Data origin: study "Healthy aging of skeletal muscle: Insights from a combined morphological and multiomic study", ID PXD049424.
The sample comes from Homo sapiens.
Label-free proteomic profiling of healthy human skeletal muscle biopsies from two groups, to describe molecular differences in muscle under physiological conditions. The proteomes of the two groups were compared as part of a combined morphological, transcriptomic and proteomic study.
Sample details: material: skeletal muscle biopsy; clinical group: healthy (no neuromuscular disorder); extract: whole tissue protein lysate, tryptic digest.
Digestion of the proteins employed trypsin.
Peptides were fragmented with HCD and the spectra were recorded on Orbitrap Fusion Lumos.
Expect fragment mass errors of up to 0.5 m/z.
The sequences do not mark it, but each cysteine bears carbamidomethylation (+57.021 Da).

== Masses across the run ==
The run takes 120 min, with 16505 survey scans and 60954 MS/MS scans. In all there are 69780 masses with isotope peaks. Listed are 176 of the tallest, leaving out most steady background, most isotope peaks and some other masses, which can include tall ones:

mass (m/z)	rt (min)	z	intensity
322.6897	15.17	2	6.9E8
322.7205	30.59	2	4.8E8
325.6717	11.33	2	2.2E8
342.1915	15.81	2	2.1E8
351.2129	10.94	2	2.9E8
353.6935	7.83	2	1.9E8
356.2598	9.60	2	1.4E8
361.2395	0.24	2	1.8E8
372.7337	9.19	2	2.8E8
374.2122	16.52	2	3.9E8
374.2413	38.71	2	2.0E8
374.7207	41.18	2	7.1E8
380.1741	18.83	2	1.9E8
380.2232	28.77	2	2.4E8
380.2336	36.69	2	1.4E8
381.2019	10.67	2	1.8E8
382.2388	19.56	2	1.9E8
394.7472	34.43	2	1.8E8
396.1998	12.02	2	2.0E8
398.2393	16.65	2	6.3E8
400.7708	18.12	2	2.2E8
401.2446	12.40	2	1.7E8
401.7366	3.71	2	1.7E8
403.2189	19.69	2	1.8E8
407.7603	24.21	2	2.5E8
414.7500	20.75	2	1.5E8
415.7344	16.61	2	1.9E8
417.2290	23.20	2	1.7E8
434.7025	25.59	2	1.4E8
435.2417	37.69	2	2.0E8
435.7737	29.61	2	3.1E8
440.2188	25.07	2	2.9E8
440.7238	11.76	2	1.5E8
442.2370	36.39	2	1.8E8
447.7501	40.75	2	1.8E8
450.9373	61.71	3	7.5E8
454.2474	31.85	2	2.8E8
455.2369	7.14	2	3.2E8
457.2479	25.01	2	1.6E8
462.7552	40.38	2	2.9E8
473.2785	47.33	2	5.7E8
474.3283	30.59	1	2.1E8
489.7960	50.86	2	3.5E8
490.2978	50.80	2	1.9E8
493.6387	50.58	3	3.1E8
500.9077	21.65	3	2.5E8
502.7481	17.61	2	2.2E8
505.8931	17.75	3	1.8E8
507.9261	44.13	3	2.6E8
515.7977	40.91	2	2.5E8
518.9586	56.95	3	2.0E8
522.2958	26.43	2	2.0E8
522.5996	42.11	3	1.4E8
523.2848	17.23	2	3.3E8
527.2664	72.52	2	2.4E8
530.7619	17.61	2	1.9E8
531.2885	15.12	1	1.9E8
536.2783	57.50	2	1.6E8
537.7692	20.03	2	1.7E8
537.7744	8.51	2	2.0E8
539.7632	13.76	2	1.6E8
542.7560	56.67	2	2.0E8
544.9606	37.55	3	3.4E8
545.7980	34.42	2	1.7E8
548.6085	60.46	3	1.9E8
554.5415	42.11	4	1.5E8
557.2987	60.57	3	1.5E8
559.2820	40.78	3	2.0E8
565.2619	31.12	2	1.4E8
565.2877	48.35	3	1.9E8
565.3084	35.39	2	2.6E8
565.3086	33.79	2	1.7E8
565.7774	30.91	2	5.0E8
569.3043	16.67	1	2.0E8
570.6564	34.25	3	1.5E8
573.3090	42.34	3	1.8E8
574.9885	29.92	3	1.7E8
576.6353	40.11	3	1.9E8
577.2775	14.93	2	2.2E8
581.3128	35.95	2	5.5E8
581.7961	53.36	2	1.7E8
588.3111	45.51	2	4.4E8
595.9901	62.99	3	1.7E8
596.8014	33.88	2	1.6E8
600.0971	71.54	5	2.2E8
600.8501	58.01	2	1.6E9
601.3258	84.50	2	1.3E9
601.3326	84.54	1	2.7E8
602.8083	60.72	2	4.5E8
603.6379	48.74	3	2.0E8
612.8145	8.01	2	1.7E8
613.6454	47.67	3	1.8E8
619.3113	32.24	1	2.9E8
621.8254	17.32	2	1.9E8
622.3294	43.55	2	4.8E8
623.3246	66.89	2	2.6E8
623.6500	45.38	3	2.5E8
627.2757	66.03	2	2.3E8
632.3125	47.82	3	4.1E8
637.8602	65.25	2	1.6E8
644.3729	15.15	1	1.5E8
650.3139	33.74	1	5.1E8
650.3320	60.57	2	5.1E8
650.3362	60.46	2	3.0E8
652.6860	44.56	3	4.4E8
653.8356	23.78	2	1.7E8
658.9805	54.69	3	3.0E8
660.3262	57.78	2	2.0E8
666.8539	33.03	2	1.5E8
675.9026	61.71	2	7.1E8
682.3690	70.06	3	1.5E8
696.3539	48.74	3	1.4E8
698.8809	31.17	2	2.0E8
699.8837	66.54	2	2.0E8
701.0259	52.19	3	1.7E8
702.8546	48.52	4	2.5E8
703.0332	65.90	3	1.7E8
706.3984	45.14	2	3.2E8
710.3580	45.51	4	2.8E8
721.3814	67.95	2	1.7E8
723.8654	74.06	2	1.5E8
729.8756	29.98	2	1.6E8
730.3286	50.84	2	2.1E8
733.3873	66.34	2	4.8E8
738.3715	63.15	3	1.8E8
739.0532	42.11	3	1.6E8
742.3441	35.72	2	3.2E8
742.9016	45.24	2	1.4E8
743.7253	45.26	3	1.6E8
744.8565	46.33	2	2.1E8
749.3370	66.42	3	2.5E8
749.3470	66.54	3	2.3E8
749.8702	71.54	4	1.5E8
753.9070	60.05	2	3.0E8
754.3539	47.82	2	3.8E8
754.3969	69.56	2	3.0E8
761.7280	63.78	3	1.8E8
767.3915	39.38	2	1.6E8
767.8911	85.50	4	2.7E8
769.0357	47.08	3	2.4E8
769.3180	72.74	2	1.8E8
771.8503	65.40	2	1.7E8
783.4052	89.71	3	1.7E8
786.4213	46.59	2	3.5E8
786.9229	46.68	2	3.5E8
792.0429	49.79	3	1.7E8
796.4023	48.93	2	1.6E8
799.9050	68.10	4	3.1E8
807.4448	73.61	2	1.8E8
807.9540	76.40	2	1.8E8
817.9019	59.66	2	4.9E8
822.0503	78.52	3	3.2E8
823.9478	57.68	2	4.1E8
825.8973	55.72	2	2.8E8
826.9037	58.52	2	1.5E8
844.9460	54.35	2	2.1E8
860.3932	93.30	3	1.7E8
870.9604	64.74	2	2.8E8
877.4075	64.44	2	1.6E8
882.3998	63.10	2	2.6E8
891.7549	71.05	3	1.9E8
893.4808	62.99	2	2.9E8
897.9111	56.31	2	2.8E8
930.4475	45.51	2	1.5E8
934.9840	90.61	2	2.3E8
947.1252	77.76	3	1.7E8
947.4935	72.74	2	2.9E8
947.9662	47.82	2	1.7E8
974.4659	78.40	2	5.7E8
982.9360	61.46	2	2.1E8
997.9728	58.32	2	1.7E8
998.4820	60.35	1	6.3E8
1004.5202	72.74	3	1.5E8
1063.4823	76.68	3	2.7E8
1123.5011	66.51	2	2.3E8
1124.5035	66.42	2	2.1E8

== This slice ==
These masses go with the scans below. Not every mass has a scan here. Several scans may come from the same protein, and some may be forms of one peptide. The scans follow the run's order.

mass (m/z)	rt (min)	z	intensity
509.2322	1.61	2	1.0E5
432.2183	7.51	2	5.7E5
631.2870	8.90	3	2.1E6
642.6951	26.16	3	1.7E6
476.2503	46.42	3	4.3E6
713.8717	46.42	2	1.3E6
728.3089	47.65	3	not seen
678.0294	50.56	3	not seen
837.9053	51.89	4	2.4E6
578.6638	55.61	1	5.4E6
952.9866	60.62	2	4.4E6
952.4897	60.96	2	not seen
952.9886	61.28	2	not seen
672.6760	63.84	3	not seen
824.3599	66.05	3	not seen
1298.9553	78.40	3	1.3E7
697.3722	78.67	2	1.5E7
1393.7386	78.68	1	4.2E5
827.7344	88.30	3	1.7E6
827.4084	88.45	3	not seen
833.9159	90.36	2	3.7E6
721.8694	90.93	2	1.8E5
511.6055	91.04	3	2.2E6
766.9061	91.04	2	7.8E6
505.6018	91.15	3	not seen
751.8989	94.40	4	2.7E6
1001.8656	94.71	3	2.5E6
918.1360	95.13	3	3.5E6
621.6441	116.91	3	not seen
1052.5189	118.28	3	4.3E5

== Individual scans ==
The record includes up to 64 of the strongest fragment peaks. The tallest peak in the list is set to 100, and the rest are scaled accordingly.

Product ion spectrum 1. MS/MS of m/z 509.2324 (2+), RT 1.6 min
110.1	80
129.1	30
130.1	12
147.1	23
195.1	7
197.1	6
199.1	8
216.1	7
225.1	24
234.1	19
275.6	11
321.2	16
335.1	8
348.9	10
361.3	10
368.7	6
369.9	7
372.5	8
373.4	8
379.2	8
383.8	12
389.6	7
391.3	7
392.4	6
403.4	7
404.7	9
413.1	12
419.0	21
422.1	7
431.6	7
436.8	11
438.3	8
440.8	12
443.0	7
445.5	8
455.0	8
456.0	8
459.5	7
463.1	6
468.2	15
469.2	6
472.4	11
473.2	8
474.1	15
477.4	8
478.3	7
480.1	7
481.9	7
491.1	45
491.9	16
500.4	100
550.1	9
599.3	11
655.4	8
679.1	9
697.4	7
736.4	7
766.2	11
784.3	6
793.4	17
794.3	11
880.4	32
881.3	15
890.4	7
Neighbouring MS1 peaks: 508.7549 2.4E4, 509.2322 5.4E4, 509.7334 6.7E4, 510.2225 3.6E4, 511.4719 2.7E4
Fragment annotation: 147.1 -> y1 +K | 234.1 -> y2 +S | 321.2 -> y3 +S | 468.2 -> y4 +F | 599.3 -> y5 +M | 736.4 -> y6 +H | 368.7 -> y6^2 | 793.4 -> y7 +G | 880.4 -> y8 +S | 440.8 -> y8^2 | 225.1 -> b2 +HS | 419.0 -> b4 +GH | 550.1 -> b5 +M | 275.6 -> b5^2 | 697.4 -> b6 +F | 784.3 -> b7 +S | 129.1 -> y1-H2O | 216.1 -> y2-H2O | 197.1 -> a2 | 500.4 -> precursor-H2O^2 | 469.2 -> y4 iso1 | 794.3 -> y7 iso1 | 881.3 -> y8 iso1
Possible sequences: {"HSGHMFSSK": 0.99}
Protein: AMP deaminase 1 (AMPD1, P23109)

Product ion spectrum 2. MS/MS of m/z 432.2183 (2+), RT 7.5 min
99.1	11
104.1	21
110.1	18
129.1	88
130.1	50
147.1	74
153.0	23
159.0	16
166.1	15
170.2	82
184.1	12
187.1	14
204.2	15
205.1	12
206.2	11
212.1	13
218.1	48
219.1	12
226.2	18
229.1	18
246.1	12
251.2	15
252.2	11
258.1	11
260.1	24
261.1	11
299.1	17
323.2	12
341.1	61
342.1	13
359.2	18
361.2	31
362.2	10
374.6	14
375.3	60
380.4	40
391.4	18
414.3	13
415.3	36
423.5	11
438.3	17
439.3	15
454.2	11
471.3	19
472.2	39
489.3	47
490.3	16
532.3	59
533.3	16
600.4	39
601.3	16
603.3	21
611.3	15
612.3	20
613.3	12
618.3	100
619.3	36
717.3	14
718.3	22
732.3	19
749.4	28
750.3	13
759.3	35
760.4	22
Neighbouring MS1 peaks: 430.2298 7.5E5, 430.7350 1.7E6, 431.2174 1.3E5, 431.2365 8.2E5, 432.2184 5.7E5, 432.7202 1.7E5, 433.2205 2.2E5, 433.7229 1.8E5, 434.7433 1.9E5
Fragment annotation: 147.1 -> y1 +K | 260.1 -> y2 +I | 361.2 -> y3 +T | 489.3 -> y4 +Q | 618.3 -> y5 +E | 749.4 -> y6 +M | 375.3 -> y6^2 | 246.1 -> b2 +NM | 717.3 -> b6 | 129.1 -> y1-H2O | 471.3 -> y4-H2O | 732.3 -> y6-NH3 | 229.1 -> b2-NH3 | 218.1 -> a2 | 104.1 -> imm M | 362.2 -> y3 iso1 | 490.3 -> y4 iso1 | 619.3 -> y5 iso1 | 750.3 -> y6 iso1
Possible sequences: {"NMEQTIK": 0.90}
Protein: Myosin-7 (MYH7, P12883) (or a close relative)

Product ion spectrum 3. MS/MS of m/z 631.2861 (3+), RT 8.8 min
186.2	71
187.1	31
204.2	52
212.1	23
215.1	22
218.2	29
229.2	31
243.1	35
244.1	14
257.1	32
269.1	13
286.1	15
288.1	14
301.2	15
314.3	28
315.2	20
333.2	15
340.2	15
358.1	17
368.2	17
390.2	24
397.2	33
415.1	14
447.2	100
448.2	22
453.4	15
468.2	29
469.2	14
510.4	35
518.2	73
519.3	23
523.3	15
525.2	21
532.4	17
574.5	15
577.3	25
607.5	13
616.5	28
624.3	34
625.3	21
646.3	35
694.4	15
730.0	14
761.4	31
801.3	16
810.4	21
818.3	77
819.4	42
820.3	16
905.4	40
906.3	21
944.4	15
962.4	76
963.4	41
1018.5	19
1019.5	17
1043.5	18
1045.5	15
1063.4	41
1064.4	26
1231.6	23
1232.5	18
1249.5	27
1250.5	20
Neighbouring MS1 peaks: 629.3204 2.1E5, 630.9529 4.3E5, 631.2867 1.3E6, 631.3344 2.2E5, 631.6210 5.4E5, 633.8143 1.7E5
Fragment annotation: 204.2 -> y2 +GK | 333.2 -> y3 +E | 390.2 -> y4 +G | 447.2 -> y5 +G | 518.2 -> y6 +A | 646.3 -> y7 +Q | 761.4 -> y8 +D | 818.3 -> y9 +G | 905.4 -> y10 +S | 453.4 -> y10^2 | 962.4 -> y11 +G | 1063.4 -> y12 +T | 532.4 -> y12^2 | 1249.5 -> y14 +GE | 257.1 -> b4 | 314.3 -> b5 +G | 415.1 -> b6 +T | 801.3 -> y9-NH3 | 944.4 -> y11-H2O | 523.3 -> y12-H2O^2 | 1231.6 -> y14-H2O | 694.4 -> y16-H2O^2 | 730.0 -> y17-H2O^2 | 397.2 -> b6-H2O | 468.2 -> b7-H2O | 525.2 -> b8-H2O | 810.4 -> b11-H2O | 229.2 -> a4 | 186.2 -> b3 or y2-H2O | 1045.5 -> y12-H2O or a14 | 448.2 -> y5 iso1 | 519.3 -> y6 iso1 | 819.4 -> y9 iso1 | 906.3 -> y10 iso1 | 963.4 -> y11 iso1 | 1064.4 -> y12 iso1 | 1232.5 -> y14-H2O iso1 | 1250.5 -> y14 iso1
Possible sequences: {"GGAAGTAGVGETGSGDQAGGEGK via the M+1 peak": 0.99}
Protein: Myozenin-1 (MYOZ1, Q9NP98)

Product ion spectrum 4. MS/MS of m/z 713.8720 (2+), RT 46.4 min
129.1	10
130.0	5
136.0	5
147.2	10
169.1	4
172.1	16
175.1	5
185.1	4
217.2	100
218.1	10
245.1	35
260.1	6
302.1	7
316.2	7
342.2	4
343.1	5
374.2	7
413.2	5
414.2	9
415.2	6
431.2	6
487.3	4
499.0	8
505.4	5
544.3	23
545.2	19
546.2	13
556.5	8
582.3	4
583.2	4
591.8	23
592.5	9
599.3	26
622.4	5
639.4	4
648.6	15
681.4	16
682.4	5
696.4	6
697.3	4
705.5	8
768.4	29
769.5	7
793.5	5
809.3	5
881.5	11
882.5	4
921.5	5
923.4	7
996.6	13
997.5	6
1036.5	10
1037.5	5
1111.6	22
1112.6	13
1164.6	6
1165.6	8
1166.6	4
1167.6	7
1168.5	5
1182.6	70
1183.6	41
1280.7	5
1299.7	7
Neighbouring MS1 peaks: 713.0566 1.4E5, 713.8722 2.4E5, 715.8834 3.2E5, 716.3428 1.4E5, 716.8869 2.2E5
Fragment annotation: 147.2 -> y1 +K | 260.1 -> y2 +L | 374.2 -> y3 +N | 487.3 -> y4 +L | 544.3 -> y5 +G | 681.4 -> y6 +H | 768.4 -> y7 +S | 881.5 -> y8 +I | 996.6 -> y9 +D | 499.0 -> y9^2 | 1111.6 -> y10 +D | 556.5 -> y10^2 | 1182.6 -> y11 +A | 591.8 -> y11^2 | 648.6 -> y12^2 +I | 245.1 -> b2 +MI | 316.2 -> b3 +A | 431.2 -> b4 +D | 546.2 -> b5 +D | 1167.6 -> b11 | 1280.7 -> b12 +L | 129.1 -> y1-H2O | 1164.6 -> y11-H2O | 1165.6 -> y11-NH3 | 413.2 -> b4-H2O | 414.2 -> b4-NH3 | 1036.5 -> b10-NH3 | 217.2 -> a2 | 682.4 -> y6 iso1 | 769.5 -> y7 iso1 | 882.5 -> y8 iso1 | 997.5 -> y9 iso1 | 1037.5 -> b10-NH3 iso1 | 1112.6 -> y10 iso1 | 1166.6 -> y11-NH3 iso1 | 1168.5 -> b11 iso1 | 1183.6 -> y11 iso1
Possible sequences: {"MIADDISHGLNLK": 0.99}
Protein: AMP deaminase 1 (AMPD1, P23109)

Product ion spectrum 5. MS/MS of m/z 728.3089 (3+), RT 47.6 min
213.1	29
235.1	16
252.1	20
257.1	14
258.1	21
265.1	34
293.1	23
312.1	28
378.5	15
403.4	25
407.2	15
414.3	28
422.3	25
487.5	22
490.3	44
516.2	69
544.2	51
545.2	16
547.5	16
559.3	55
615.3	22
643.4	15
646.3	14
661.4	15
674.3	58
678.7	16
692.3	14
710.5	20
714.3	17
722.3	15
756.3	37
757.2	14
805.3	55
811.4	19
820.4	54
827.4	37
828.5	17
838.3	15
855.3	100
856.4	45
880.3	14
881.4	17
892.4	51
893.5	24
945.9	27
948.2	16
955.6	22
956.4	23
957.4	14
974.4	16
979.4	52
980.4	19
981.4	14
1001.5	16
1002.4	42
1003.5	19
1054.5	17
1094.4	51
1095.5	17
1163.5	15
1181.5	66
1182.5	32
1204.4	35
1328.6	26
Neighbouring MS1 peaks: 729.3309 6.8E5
Fragment annotation: 422.3 -> y3 +FQK | 559.3 -> y4 +H | 674.3 -> y5 +D | 805.3 -> y6 +M | 403.4 -> y6^2 | 892.4 -> y7 +S | 979.4 -> y8 +S | 490.3 -> y8^2 | 1094.4 -> y9 +D | 1181.5 -> y10 +S | 1328.6 -> y11 +F | 714.3 -> y12^2 +V | 820.4 -> y14^2 +PD | 293.1 -> b2 +YE | 407.2 -> b3 +N | 544.2 -> b4 +H | 756.3 -> b6 +PD | 855.3 -> b7 +V | 1002.4 -> b8 +F | 1204.4 -> b10 +SD | 646.3 -> b11^2 +S | 881.4 -> b15^2 | 257.1 -> y2-H2O | 1163.5 -> y10-H2O | 811.4 -> y14-H2O^2 | 1001.5 -> y17-H2O^2 | 838.3 -> b7-NH3 | 265.1 -> a2 | 516.2 -> a4 | 827.4 -> a7 | 974.4 -> a8 | 547.5 -> y14^3 or y9^2 | 945.9 -> y16^2 or b16-H2O^2 | 722.3 -> precursor-H2O^3 | 757.2 -> b6 iso1 | 856.4 -> b7 iso1 | 893.5 -> y7 iso1 | 980.4 -> y8 iso1 | 1003.5 -> b8 iso1 | 1095.5 -> y9 iso1 | 1182.5 -> y10 iso1
Possible sequences: {"YENHPDVFSDSSMDHFQK": 0.99}
Protein: Myozenin-1 (MYOZ1, Q9NP98)

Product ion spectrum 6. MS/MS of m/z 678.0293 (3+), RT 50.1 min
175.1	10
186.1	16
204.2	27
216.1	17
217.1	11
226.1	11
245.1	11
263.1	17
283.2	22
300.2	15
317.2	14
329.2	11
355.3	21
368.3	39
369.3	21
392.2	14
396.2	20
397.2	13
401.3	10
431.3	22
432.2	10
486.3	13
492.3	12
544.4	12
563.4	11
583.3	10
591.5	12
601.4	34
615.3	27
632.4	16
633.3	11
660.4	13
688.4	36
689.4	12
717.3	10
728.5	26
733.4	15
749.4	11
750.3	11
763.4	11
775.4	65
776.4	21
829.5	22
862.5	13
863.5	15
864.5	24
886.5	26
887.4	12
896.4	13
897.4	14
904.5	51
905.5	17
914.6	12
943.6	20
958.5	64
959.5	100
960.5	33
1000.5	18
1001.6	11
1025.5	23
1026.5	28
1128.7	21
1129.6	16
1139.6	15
Fragment annotation: 204.2 -> y2 +GK | 317.2 -> y3 +L | 431.3 -> y4 +N | 216.1 -> y4^2 | 544.4 -> y5 +L | 601.4 -> y6 +G | 688.4 -> y7 +S | 775.4 -> y8 +S | 904.5 -> y9 +E | 355.3 -> b3 +KLI | 486.3 -> b4 +M | 615.3 -> b5 +E | 728.5 -> b6 +L | 829.5 -> b7 +T | 886.5 -> b8 +G | 1000.5 -> b10 +GG | 1128.7 -> b11 +Q | 186.1 -> y2-H2O | 300.2 -> y3-NH3 | 583.3 -> y6-H2O | 943.6 -> b9 or b19^2 | 689.4 -> y7 iso1 | 776.4 -> y8 iso1 | 905.5 -> y9 iso1 | 1001.6 -> b10 iso1 | 1129.6 -> b11 iso1
Possible sequences: {"KLIMELTGGGQESSGLNLGK": 0.99}
Protein: Myozenin-1 (MYOZ1, Q9NP98)

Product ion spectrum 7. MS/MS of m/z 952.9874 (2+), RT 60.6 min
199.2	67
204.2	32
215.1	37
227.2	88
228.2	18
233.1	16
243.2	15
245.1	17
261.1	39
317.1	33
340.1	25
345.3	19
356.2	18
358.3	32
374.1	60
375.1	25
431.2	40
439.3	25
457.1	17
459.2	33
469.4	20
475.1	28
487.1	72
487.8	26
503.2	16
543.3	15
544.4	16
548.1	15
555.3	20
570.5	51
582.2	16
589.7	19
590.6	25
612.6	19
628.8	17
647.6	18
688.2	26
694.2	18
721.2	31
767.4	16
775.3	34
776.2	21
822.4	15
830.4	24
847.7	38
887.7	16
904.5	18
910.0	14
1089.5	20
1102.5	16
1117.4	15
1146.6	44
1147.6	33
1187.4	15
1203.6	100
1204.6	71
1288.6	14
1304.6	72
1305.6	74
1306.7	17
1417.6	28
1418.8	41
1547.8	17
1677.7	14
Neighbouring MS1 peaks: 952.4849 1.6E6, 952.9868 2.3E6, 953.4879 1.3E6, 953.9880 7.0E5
Against scan 6, the neutral mass is about 127.11 Da lighter. Shared peaks include that scan's y2, y3, y4, y5, y7, y8 and y9.
Fragment annotation: 204.2 -> y2 +GK | 317.1 -> y3 +L | 431.2 -> y4 +N | 544.4 -> y5 +L | 688.2 -> y7 +SG | 775.3 -> y8 +S | 904.5 -> y9 +E | 1147.6 -> y12 +GGQ(+0.98) | 1204.6 -> y13 +G | 1305.6 -> y14 +T | 1418.8 -> y15 +L | 1547.8 -> y16 +E | 227.2 -> b2 +LI | 358.3 -> b3 +M | 487.1 -> b4 +E | 1304.6 -> b13 | 1288.6 -> y14-NH3 | 340.1 -> b3-H2O | 469.4 -> b4-H2O | 582.2 -> b5-H2O | 199.2 -> a2 | 459.2 -> a4 | 776.2 -> y8 iso1 | 1306.7 -> y14 iso1
Possible sequences: {"LIMELTGGGQ(+0.98)ESSGLNLGK": 0.55, "LIMELTGGGQESSGLNLGK via the M+1 peak": 0.25, "something else": 0.20}
Deamidation and a 13C precursor both add about 1 Da.
Protein: Myozenin-1 (MYOZ1, Q9NP98), if the peptide is right

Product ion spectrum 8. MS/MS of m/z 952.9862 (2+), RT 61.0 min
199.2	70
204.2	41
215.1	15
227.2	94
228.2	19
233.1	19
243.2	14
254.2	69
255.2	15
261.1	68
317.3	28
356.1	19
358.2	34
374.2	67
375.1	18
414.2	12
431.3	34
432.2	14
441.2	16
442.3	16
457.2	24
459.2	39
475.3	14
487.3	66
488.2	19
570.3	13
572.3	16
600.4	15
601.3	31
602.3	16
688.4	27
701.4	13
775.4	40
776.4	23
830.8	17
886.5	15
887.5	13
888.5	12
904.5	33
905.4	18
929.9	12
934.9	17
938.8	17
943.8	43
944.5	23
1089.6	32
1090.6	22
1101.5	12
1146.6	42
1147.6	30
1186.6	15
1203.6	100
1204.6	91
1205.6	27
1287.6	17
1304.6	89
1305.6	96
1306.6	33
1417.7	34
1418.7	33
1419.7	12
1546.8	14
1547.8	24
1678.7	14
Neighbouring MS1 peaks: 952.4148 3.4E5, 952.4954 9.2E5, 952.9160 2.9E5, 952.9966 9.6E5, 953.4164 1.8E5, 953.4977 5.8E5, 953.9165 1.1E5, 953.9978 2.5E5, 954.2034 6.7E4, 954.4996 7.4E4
Compared with scan 6, the neutral mass is about 127.11 Da lighter. Recurring here: that scan's y2, y3, y4, y6, y7, y8 and y9.
Fragment annotation: 204.2 -> y2 +GK | 317.3 -> y3 +L | 431.3 -> y4 +N | 601.3 -> y6 +GL | 688.4 -> y7 +S | 775.4 -> y8 +S | 904.5 -> y9 +E | 1090.6 -> y11 +GQ(+0.98) | 1147.6 -> y12 +G | 1204.6 -> y13 +G | 1305.6 -> y14 +T | 1418.7 -> y15 +L | 1547.8 -> y16 +E | 1678.7 -> y17 +M | 227.2 -> b2 +LI | 358.2 -> b3 +M | 487.3 -> b4 +E | 600.4 -> b5 +L | 701.4 -> b6 +T | 1304.6 -> b13 | 414.2 -> y4-NH3 | 886.5 -> y9-H2O | 1186.6 -> y13-H2O | 1287.6 -> b13-NH3 | 199.2 -> a2 | 459.2 -> a4 | 572.3 -> a5 | 943.8 -> precursor-H2O^2 | 432.2 -> y4 iso1 | 488.2 -> b4 iso1 | 776.4 -> y8 iso1 | 905.4 -> y9 iso1 | 1205.6 -> y13 iso1 | 1306.6 -> y14 iso1 | 1419.7 -> y15 iso1
Possible sequences: {"LIMELTGGGQ(+0.98)ESSGLNLGK": 0.65, "LIMELTGGGQESSGLNLGK via the M+1 peak": 0.25}
Deamidation and a 13C precursor both add about 1 Da.
Protein: Myozenin-1 (MYOZ1, Q9NP98)

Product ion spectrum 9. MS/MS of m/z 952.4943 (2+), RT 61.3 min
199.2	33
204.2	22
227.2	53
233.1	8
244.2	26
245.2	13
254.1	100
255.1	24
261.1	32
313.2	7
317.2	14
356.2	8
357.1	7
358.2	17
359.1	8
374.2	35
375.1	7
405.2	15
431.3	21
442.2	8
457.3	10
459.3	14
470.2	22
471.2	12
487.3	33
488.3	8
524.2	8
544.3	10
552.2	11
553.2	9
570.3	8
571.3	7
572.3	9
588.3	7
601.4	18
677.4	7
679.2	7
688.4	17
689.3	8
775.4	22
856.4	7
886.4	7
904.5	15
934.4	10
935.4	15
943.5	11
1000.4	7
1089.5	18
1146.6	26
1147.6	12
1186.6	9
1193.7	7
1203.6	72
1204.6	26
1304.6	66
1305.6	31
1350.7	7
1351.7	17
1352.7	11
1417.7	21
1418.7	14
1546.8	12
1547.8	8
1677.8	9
Compared with scan 6, this peptide measures about 128.09 Da lighter. Recurring here: that scan's y2, y3, y4, y5, y6, y7, y8 and y9. Moved by the same mass: that scan's b3 to 227.2 (b2 here), b4 to 358.2 (b3 here), b5 to 487.3 (b4 here), b11 to 1000.4 (b10 here).
Fragment annotation: 204.2 -> y2 +GK | 317.2 -> y3 +L | 431.3 -> y4 +N | 544.3 -> y5 +L | 601.4 -> y6 +G | 688.4 -> y7 +S | 775.4 -> y8 +S | 904.5 -> y9 +E | 1089.5 -> y11 +GQ | 1146.6 -> y12 +G | 1203.6 -> y13 +G | 1304.6 -> y14 +T | 1417.7 -> y15 +L | 1546.8 -> y16 +E | 1677.8 -> y17 +M | 227.2 -> b2 +LI | 358.2 -> b3 +M | 487.3 -> b4 +E | 1000.4 -> b10 | 886.4 -> y9-H2O | 1186.6 -> y13-NH3 | 470.2 -> b4-NH3 | 199.2 -> a2 | 459.3 -> a4 | 572.3 -> a5 | 943.5 -> precursor-H2O^2 | 488.3 -> b4 iso1 | 689.3 -> y7 iso1 | 1147.6 -> y12 iso1 | 1204.6 -> y13 iso1 | 1305.6 -> y14 iso1 | 1418.7 -> y15 iso1 | 1547.8 -> y16 iso1
Possible sequences: {"LIMELTGGGQESSGLNLGK": 0.99}
Protein: Myozenin-1 (MYOZ1, Q9NP98)

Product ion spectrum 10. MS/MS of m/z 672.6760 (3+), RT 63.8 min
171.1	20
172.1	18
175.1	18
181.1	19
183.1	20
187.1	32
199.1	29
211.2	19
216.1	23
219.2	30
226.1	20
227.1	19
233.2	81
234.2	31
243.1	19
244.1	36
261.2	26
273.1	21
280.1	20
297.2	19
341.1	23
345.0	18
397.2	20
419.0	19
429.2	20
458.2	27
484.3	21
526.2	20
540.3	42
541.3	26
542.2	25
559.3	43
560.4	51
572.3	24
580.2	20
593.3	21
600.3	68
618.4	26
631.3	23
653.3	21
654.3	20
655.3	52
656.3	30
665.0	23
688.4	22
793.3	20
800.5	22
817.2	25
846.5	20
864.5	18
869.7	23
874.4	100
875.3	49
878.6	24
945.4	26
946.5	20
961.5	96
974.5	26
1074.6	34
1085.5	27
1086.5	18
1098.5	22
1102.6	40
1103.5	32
Fragment annotation: 234.2 -> y2 +SK | 397.2 -> y3 +Y | 199.1 -> y3^2 | 484.3 -> y4 +S | 631.3 -> y5 +F | 688.4 -> y6 +G | 817.2 -> y7 +Q(+0.98) | 874.4 -> y8 +G | 945.4 -> y9 +A | 878.6 -> y18^2 | 261.2 -> b2 +FL | 800.5 -> b8 | 600.3 -> b13^2 | 665.0 -> b14^2 +Q(+0.98) | 216.1 -> y2-H2O | 540.3 -> b5-H2O | 233.2 -> a2 | 243.1 -> b2-H2O or y4^2 | 875.3 -> y8 iso1 | 946.5 -> y9 iso1
Possible sequences: {"FLPTVGGQLGTAGQ(+0.98)GFSYSK": 0.99}
Protein: Myozenin-1 (MYOZ1, Q9NP98)

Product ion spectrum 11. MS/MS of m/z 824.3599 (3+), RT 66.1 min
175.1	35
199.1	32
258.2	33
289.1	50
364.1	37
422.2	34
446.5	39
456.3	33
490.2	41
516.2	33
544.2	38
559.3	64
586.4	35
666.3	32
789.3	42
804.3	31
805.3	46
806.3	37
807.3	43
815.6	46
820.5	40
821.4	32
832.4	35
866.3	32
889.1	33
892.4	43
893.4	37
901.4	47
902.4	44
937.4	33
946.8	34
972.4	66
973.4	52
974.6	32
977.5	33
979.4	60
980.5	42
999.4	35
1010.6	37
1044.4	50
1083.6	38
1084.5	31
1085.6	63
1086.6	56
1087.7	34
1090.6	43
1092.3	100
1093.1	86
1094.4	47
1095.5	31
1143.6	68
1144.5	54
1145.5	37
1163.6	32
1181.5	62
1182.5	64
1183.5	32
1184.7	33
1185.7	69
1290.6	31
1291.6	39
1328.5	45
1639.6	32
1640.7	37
Fragment annotation: 422.2 -> y3 +FQK | 559.3 -> y4 +H | 805.3 -> y6 +MD | 892.4 -> y7 +S | 979.4 -> y8 +S | 1094.4 -> y9 +D | 1181.5 -> y10 +S | 1328.5 -> y11 +F | 1639.6 -> y14 +PDV | 820.5 -> y14^2 | 889.1 -> y15^2 +H | 1010.6 -> y17^2 +EN | 1092.3 -> y18^2 +Y | 289.1 -> b2 +(+27.99)-FI | 832.4 -> b6 | 1044.4 -> b8 +PD | 1143.6 -> b9 +V | 1290.6 -> b10 +F | 980.5 -> y8 iso1 | 1095.5 -> y9 iso1 | 1144.5 -> b9 iso1 | 1640.7 -> y14 iso1
Possible sequences: {"(+27.99)-FIYENHPDVFSDSSMDHFQK": 0.35, "something else": 0.65}
Protein: Myozenin-1 (MYOZ1, Q9NP98), if the peptide is right

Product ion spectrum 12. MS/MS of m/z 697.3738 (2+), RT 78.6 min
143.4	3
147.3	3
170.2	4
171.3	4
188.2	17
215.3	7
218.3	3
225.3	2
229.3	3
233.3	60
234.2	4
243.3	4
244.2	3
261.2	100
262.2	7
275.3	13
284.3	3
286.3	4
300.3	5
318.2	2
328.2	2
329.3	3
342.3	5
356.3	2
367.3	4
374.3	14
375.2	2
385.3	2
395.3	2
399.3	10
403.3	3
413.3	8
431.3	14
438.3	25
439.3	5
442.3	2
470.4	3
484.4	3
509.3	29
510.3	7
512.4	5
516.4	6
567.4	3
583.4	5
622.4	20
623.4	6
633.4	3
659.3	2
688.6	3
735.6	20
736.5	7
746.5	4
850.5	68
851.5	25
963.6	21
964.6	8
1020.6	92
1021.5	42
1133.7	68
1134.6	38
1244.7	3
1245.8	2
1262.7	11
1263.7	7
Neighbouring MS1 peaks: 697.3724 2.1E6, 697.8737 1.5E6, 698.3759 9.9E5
Fragment annotation: 147.3 -> y1 +K | 218.3 -> y2 +A | 275.3 -> y3 +G | 438.3 -> y4 +Y | 509.3 -> y5 +A | 622.4 -> y6 +L | 735.6 -> y7 +L | 850.5 -> y8 +D | 963.6 -> y9 +I | 1020.6 -> y10 +G | 1133.7 -> y11 +L | 567.4 -> y11^2 | 1262.7 -> y12 +E | 261.2 -> b2 +ME | 374.3 -> b3 +L | 431.3 -> b4 +G | 659.3 -> b6 +ID | 1244.7 -> y12-H2O | 243.3 -> b2-H2O | 356.3 -> b3-H2O | 413.3 -> b4-H2O | 233.3 -> a2 | 403.3 -> a4 | 516.4 -> a5 | 688.6 -> precursor-H2O^2 | 375.2 -> b3 iso1 | 439.3 -> y4 iso1 | 510.3 -> y5 iso1 | 623.4 -> y6 iso1 | 736.5 -> y7 iso1 | 851.5 -> y8 iso1 | 964.6 -> y9 iso1 | 1021.5 -> y10 iso1 | 1134.6 -> y11 iso1 | 1263.7 -> y12 iso1
Possible sequences: {"MELGIDLLAYGAK": 0.99}
Protein: Myozenin-1 (MYOZ1, Q9NP98)

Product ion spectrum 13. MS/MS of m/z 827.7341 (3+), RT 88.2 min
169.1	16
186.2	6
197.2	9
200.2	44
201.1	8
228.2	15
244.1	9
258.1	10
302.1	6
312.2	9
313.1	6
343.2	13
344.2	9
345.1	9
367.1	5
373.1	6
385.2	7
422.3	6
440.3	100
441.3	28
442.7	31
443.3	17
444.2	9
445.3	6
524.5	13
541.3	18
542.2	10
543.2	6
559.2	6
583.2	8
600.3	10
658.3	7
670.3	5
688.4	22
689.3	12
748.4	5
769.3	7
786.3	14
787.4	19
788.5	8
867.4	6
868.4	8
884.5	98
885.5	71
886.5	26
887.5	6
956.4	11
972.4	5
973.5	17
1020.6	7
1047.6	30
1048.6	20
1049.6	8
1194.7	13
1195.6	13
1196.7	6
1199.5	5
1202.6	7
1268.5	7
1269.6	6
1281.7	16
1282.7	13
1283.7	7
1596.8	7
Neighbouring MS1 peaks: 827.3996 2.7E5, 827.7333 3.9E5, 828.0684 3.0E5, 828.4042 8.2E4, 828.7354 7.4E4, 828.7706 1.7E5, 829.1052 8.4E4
Fragment annotation: 343.2 -> y3 +PVK | 440.3 -> y4 +P | 541.3 -> y5 +T | 688.4 -> y6 +F | 787.4 -> y7 +V | 884.5 -> y8 +P | 442.7 -> y8^2 | 1047.6 -> y9 +Y | 524.5 -> y9^2 | 1194.7 -> y10 +F | 1281.7 -> y11 +S | 1596.8 -> y14 +AN(+0.98)E | 228.2 -> b2 +NI | 600.3 -> b6 | 786.3 -> b7 +W | 956.4 -> b9 +VA | 422.3 -> y4-H2O | 670.3 -> y6-H2O | 583.2 -> b6-NH3 | 769.3 -> b7-NH3 | 868.4 -> b8-NH3 | 200.2 -> a2 | 441.3 -> y4 iso1 | 689.3 -> y6 iso1 | 788.5 -> y7 iso1 | 1048.6 -> y9 iso1 | 1195.6 -> y10 iso1 | 1282.7 -> y11 iso1
Possible sequences: {"NIDGEAWVAN(+0.98)ESFYPVFTPPVK": 0.55, "NIDGEAWVANESFYPVFTPPVK via the M+1 peak": 0.15, "something else": 0.30}
Deamidation and a 13C precursor both add about 1 Da.
Protein: AMP deaminase 1 (AMPD1, P23109), if the peptide is right

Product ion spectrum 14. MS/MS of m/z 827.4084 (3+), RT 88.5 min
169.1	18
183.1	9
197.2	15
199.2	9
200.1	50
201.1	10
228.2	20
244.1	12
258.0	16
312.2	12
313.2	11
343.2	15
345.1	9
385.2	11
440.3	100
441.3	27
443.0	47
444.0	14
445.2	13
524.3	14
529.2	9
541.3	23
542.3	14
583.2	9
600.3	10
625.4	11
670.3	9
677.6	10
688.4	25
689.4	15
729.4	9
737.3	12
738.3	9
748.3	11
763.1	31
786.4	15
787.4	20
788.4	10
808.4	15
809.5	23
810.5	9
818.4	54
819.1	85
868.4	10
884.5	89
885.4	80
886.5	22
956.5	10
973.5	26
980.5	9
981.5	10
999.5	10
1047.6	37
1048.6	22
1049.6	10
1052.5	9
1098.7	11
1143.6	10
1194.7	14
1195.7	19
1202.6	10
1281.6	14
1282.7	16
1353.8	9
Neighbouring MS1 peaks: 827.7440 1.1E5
Fragment annotation: 343.2 -> y3 +PVK | 440.3 -> y4 +P | 541.3 -> y5 +T | 688.4 -> y6 +F | 787.4 -> y7 +V | 884.5 -> y8 +P | 443.0 -> y8^2 | 1047.6 -> y9 +Y | 1194.7 -> y10 +F | 1281.6 -> y11 +S | 763.1 -> y13^2 +NE | 228.2 -> b2 +NI | 529.2 -> b5 +DGE | 600.3 -> b6 +A | 786.4 -> b7 +W | 956.5 -> b9 +VA | 583.2 -> b6-NH3 | 868.4 -> b8-NH3 | 1052.5 -> b10-H2O | 200.1 -> a2 | 524.3 -> y9^2 or y5-NH3 | 441.3 -> y4 iso1 | 788.4 -> y7 iso1 | 1048.6 -> y9 iso1
Possible sequences: {"NIDGEAWVANESFYPVFTPPVK": 0.99}
Protein: AMP deaminase 1 (AMPD1, P23109)

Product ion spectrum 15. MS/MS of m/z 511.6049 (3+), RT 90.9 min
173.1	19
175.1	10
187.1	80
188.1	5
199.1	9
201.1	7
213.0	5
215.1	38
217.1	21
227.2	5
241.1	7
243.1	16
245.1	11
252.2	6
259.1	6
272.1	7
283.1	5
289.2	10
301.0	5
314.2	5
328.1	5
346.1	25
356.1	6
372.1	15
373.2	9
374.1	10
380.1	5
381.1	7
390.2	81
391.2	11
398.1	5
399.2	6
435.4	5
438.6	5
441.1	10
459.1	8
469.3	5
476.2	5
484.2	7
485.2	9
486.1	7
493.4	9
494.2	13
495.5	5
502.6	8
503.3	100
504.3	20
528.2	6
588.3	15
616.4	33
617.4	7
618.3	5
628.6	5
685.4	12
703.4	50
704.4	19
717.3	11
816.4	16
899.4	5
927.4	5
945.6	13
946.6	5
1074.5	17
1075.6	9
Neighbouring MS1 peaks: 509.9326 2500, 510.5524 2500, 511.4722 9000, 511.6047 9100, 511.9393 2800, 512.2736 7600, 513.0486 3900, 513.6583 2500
Fragment annotation: 175.1 -> y1 +R | 289.2 -> y2 +N | 390.2 -> y3 +T | 503.3 -> y4 +L | 252.2 -> y4^2 | 616.4 -> y5 +L | 703.4 -> y6 +S | 816.4 -> y7 +L | 945.6 -> y8 +E | 1074.5 -> y9 +E | 215.1 -> b2 +DV | 346.1 -> b3 +M | 588.3 -> b5 +LE | 717.3 -> b6 +E | 272.1 -> y2-NH3 | 372.1 -> y3-H2O | 685.4 -> y6-H2O | 328.1 -> b3-H2O | 441.1 -> b4-H2O | 899.4 -> b8-H2O | 187.1 -> a2 | 391.2 -> y3 iso1 | 504.3 -> y4 iso1 | 617.4 -> y5 iso1 | 704.4 -> y6 iso1 | 946.6 -> y8 iso1 | 1075.6 -> y9 iso1
Possible sequences: {"DVMLEELSLLTNR": 0.99}
Protein: Myozenin-1 (MYOZ1, Q9NP98)

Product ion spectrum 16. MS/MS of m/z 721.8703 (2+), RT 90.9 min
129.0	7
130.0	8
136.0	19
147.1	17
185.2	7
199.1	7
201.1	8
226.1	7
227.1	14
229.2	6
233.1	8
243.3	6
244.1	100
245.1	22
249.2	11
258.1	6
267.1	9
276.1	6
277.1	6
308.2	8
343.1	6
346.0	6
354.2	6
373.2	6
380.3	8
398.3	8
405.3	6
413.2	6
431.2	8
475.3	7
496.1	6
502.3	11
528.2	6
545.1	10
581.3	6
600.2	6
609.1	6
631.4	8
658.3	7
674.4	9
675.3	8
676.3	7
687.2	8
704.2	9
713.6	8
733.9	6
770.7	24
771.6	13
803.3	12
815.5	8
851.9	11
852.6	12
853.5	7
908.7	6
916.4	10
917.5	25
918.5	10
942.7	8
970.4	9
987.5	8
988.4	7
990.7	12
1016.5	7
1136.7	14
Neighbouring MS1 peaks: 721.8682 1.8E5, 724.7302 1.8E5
Fragment annotation: 147.1 -> y1 +K | 942.7 -> y7 | 243.3 -> b2 +EL | 770.7 -> b6 | 917.5 -> b7 +M(+15.99) | 130.0 -> y1-NH3 | 267.1 -> y2-NH3 | 380.3 -> y3-NH3 | 354.2 -> b3-H2O | 771.6 -> b6 iso1 | 918.5 -> b7 iso1
Possible sequences: {"ELEERIM(+15.99)ELHK": 0.90}
Protein: Band 4.1-like protein 1 (EPB41L1, Q9H4G0)

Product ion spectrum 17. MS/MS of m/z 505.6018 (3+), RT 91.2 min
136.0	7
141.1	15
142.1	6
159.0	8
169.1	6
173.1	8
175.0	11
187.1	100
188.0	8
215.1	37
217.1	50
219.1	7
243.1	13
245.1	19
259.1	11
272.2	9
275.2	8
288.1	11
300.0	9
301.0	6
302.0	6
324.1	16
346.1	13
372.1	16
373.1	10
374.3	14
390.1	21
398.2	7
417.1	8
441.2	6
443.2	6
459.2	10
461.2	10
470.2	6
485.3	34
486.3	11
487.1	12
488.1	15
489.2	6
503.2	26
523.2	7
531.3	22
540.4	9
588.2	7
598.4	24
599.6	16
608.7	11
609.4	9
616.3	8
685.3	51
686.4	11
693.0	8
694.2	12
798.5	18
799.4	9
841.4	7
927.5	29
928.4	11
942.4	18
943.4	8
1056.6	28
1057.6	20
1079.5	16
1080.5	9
Fragment annotation: none
Possible sequences: unknown

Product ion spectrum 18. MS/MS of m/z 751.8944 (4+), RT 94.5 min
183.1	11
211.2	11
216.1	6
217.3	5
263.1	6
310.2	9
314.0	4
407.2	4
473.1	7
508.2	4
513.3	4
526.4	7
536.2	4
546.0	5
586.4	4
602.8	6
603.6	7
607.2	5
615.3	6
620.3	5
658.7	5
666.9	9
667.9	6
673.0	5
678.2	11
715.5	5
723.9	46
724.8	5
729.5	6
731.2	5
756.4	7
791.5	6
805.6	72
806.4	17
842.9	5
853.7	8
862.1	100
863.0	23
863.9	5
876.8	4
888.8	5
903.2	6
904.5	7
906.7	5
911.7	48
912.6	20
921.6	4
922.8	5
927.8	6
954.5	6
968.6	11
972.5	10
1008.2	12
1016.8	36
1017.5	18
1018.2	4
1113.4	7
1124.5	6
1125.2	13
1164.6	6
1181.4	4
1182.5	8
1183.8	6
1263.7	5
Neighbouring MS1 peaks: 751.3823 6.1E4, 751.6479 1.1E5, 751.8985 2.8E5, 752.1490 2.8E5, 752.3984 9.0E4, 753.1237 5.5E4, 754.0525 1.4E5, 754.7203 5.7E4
Fragment annotation: 620.3 -> y5 | 666.9 -> y11^2 | 805.6 -> y13^2 +YN(+0.98) | 862.1 -> y14^2 +L | 911.7 -> y15^2 +V | 968.6 -> y16^2 +L | 1016.8 -> y17^2 +P | 1125.2 -> y19^2 +SE | 263.1 -> b2 +FD | 756.4 -> b7 | 972.5 -> b9 +SE | 1182.5 -> b11 +PL | 1008.2 -> y17-H2O^2 | 954.5 -> b9-H2O | 1164.6 -> b11-H2O | 1263.7 -> b12-H2O
Possible sequences: {"FDLGPLLSEPLVLYN(+0.98)QNLSNRPSFNR": 0.45, "FDLGPLLSEPLVLYNQ(+0.98)NLSNRPSFNR": 0.10, "FDLGPLLSEPLVLYNQNLSNRPSFNR via the M+1 peak": 0.10, "FDLGPLLSEPLVLYNQN(+0.98)LSNRPSFNR": 0.05, "something else": 0.30}
Protein: Myozenin-1 (MYOZ1, Q9NP98), if the peptide is right

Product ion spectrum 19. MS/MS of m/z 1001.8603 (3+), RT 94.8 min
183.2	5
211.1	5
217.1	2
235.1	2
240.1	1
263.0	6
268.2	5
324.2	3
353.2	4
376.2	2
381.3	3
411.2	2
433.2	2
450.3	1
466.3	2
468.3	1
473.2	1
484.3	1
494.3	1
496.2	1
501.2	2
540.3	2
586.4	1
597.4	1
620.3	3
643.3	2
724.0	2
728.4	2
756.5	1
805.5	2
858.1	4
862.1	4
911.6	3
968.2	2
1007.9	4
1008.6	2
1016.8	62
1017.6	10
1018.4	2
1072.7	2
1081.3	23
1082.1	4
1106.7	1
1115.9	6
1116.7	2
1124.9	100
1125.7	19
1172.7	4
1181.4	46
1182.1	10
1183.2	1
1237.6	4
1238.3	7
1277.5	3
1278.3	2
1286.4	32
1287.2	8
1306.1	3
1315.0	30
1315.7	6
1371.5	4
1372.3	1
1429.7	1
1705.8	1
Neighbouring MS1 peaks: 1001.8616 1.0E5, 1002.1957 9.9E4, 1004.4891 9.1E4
Fragment annotation: 620.3 -> y5 | 805.5 -> y13^2 | 862.1 -> y14^2 +L | 911.6 -> y15^2 +V | 968.2 -> y16^2 +L | 1016.8 -> y17^2 +P | 1081.3 -> y18^2 +E | 1124.9 -> y19^2 +S | 1181.4 -> y20^2 +L | 1237.6 -> y21^2 +L | 1286.4 -> y22^2 +P | 858.1 -> y22^3 | 1315.0 -> y23^2 +G | 1371.5 -> y24^2 +L | 263.0 -> b2 +FD | 643.3 -> b6 | 1315.7 -> y11-NH3 | 235.1 -> a2
Possible sequences: {"FDLGPLLSEPLVLYNQNLSNRPSFNR": 0.99}
Protein: Myozenin-1 (MYOZ1, Q9NP98)

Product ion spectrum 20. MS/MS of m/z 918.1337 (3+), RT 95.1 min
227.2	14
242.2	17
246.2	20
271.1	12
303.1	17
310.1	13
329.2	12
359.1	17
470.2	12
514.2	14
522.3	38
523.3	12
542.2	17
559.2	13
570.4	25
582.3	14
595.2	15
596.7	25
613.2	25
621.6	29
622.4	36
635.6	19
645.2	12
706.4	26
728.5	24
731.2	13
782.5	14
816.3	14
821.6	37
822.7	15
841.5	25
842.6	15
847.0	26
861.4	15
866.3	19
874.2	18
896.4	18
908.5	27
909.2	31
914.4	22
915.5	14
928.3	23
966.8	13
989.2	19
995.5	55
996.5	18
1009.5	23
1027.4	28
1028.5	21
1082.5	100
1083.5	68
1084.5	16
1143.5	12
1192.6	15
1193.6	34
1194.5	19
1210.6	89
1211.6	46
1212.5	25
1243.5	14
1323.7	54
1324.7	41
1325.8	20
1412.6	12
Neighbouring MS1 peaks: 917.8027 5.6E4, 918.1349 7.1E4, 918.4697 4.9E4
Fragment annotation: 246.2 -> y2 +AR | 522.3 -> y4 +YL | 706.4 -> y6 +AI | 821.6 -> y7 +D | 908.5 -> y8 +S | 995.5 -> y9 +S | 1082.5 -> y10 +S | 1210.6 -> y11 +Q | 1323.7 -> y12 +L | 514.2 -> b5 | 728.5 -> b7 +VD | 914.4 -> b9 +SV | 1027.4 -> b10 +I | 1192.6 -> y11-H2O | 1193.6 -> y11-NH3 | 595.2 -> b6-H2O | 896.4 -> b9-H2O | 1009.5 -> b10-H2O | 523.3 -> y4 iso1 | 822.7 -> y7 iso1 | 915.5 -> b9 iso1 | 996.5 -> y9 iso1 | 1028.5 -> b10 iso1 | 1083.5 -> y10 iso1 | 1194.5 -> y11-NH3 iso1 | 1211.6 -> y11 iso1 | 1324.7 -> y12 iso1
Possible sequences: {"VSPETVDSVIMGNVLQSSSDAIYLAR via the M+1 peak": 0.85, "something else": 0.15}
Protein: 3-ketoacyl-CoA thiolase, mitochondrial (ACAA2, P42765)

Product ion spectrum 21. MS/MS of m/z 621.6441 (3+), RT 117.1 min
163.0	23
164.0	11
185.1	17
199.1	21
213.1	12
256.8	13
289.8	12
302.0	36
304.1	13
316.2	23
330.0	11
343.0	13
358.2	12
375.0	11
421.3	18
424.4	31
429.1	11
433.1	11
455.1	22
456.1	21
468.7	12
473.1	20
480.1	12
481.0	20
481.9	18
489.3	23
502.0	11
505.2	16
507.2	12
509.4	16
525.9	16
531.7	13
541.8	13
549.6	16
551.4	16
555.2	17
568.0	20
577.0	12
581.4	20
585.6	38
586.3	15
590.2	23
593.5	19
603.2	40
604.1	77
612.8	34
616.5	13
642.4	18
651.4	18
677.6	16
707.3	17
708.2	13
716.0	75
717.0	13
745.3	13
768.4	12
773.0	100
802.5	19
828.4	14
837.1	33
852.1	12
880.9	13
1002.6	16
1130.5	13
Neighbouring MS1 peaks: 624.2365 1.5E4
Fragment annotation: none
Possible sequences: unidentified

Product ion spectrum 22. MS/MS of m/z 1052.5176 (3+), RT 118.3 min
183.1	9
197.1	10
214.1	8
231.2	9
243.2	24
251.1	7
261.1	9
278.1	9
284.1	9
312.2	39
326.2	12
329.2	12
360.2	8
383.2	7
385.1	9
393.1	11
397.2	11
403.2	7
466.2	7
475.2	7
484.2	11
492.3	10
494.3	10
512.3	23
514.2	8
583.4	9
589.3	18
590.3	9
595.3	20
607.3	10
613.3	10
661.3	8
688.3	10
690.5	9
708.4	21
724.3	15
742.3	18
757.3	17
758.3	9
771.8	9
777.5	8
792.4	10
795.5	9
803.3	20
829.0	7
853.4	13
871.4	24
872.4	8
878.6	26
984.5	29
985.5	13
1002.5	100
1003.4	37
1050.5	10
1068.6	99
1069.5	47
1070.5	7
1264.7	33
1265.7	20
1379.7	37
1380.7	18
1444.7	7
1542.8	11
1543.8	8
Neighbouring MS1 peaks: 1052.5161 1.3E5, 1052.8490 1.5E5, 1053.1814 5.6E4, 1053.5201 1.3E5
Fragment annotation: 261.1 -> y2 +EL | 792.4 -> y7 | 1002.5 -> y9 +PL | 312.2 -> b3 +TPI | 595.3 -> b5 +PW | 708.4 -> b6 +L | 795.5 -> b7 +S | 1068.6 -> b10 +SGE | 583.4 -> b11^2 +P | 1264.7 -> b12 +V | 1379.7 -> b13 +D | 1542.8 -> b14 +Y | 771.8 -> b14^2 | 829.0 -> b15^2 +N | 878.6 -> b16^2 +V | 243.2 -> y2-H2O | 984.5 -> y9-H2O | 777.5 -> b7-H2O | 1050.5 -> b10-H2O | 284.1 -> a3 | 690.5 -> b6-H2O or b13^2 | 985.5 -> y9-H2O iso1 | 1003.4 -> y9 iso1 | 1069.5 -> b10 iso1 | 1265.7 -> b12 iso1 | 1380.7 -> b13 iso1 | 1543.8 -> b14 iso1
Possible sequences: {"TPIPWLSSGEPVDYNVDIGIPLDGETEEL": 0.90}
Protein: Myozenin-1 (MYOZ1, Q9NP98)

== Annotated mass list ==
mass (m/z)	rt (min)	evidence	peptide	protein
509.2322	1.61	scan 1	HSGHMFSSK	AMPD1
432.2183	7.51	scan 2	NMEQTIK	MYH7 (or a close relative)
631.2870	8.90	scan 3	GGAAGTAGVGETGSGDQAGGEGK via the M+1 peak	MYOZ1
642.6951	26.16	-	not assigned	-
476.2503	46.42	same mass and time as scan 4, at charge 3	MIADDISHGLNLK	AMPD1
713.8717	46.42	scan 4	MIADDISHGLNLK	AMPD1
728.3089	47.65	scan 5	YENHPDVFSDSSMDHFQK	MYOZ1
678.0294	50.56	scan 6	KLIMELTGGGQESSGLNLGK	MYOZ1
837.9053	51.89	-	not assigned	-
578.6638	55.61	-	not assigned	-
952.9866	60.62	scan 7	LIMELTGGGQ(+0.98)ESSGLNLGK (uncertain)	MYOZ1, if the peptide is right
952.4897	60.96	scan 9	LIMELTGGGQESSGLNLGK	MYOZ1
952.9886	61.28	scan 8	LIMELTGGGQ(+0.98)ESSGLNLGK (uncertain)	MYOZ1
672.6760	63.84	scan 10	FLPTVGGQLGTAGQ(+0.98)GFSYSK	MYOZ1
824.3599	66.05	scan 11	(+27.99)-FIYENHPDVFSDSSMDHFQK (only a guess)	MYOZ1, if the peptide is right
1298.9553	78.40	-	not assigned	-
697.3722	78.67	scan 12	MELGIDLLAYGAK	MYOZ1
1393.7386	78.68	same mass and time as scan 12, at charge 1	MELGIDLLAYGAK	MYOZ1
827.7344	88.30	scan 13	NIDGEAWVAN(+0.98)ESFYPVFTPPVK (uncertain)	AMPD1, if the peptide is right
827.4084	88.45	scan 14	NIDGEAWVANESFYPVFTPPVK	AMPD1
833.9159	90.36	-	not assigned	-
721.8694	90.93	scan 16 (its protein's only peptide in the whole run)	ELEERIM(+15.99)ELHK	EPB41L1 (rests on one peptide)
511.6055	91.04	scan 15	DVMLEELSLLTNR	MYOZ1
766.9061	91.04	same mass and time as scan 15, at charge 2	DVMLEELSLLTNR	MYOZ1
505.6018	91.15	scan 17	not assigned	-
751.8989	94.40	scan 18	FDLGPLLSEPLVLYN(+0.98)QNLSNRPSFNR (only a guess)	MYOZ1, if the peptide is right
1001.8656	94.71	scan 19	FDLGPLLSEPLVLYNQNLSNRPSFNR	MYOZ1
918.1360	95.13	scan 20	VSPETVDSVIMGNVLQSSSDAIYLAR via the M+1 peak	ACAA2
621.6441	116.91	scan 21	not assigned	-
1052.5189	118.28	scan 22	TPIPWLSSGEPVDYNVDIGIPLDGETEEL	MYOZ1

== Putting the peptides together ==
- Scans 1, 4 and 14: 3 peptides of AMP deaminase 1 (AMPD1, P23109). These scans cover residues 168-189, 518-526 and 587-599 of its 747 residues. Scan 13 may belong here too.
- Scans 3, 5, 6, 8, 9, 10, 12, 15, 19 and 22: 9 peptides of Myozenin-1 (MYOZ1, Q9NP98). These scans cover residues 17-36, 43-55, 72-109, 154-176, 200-212 and 245-299 of its 299 residues. Scans 7, 11 and 18 may belong here too.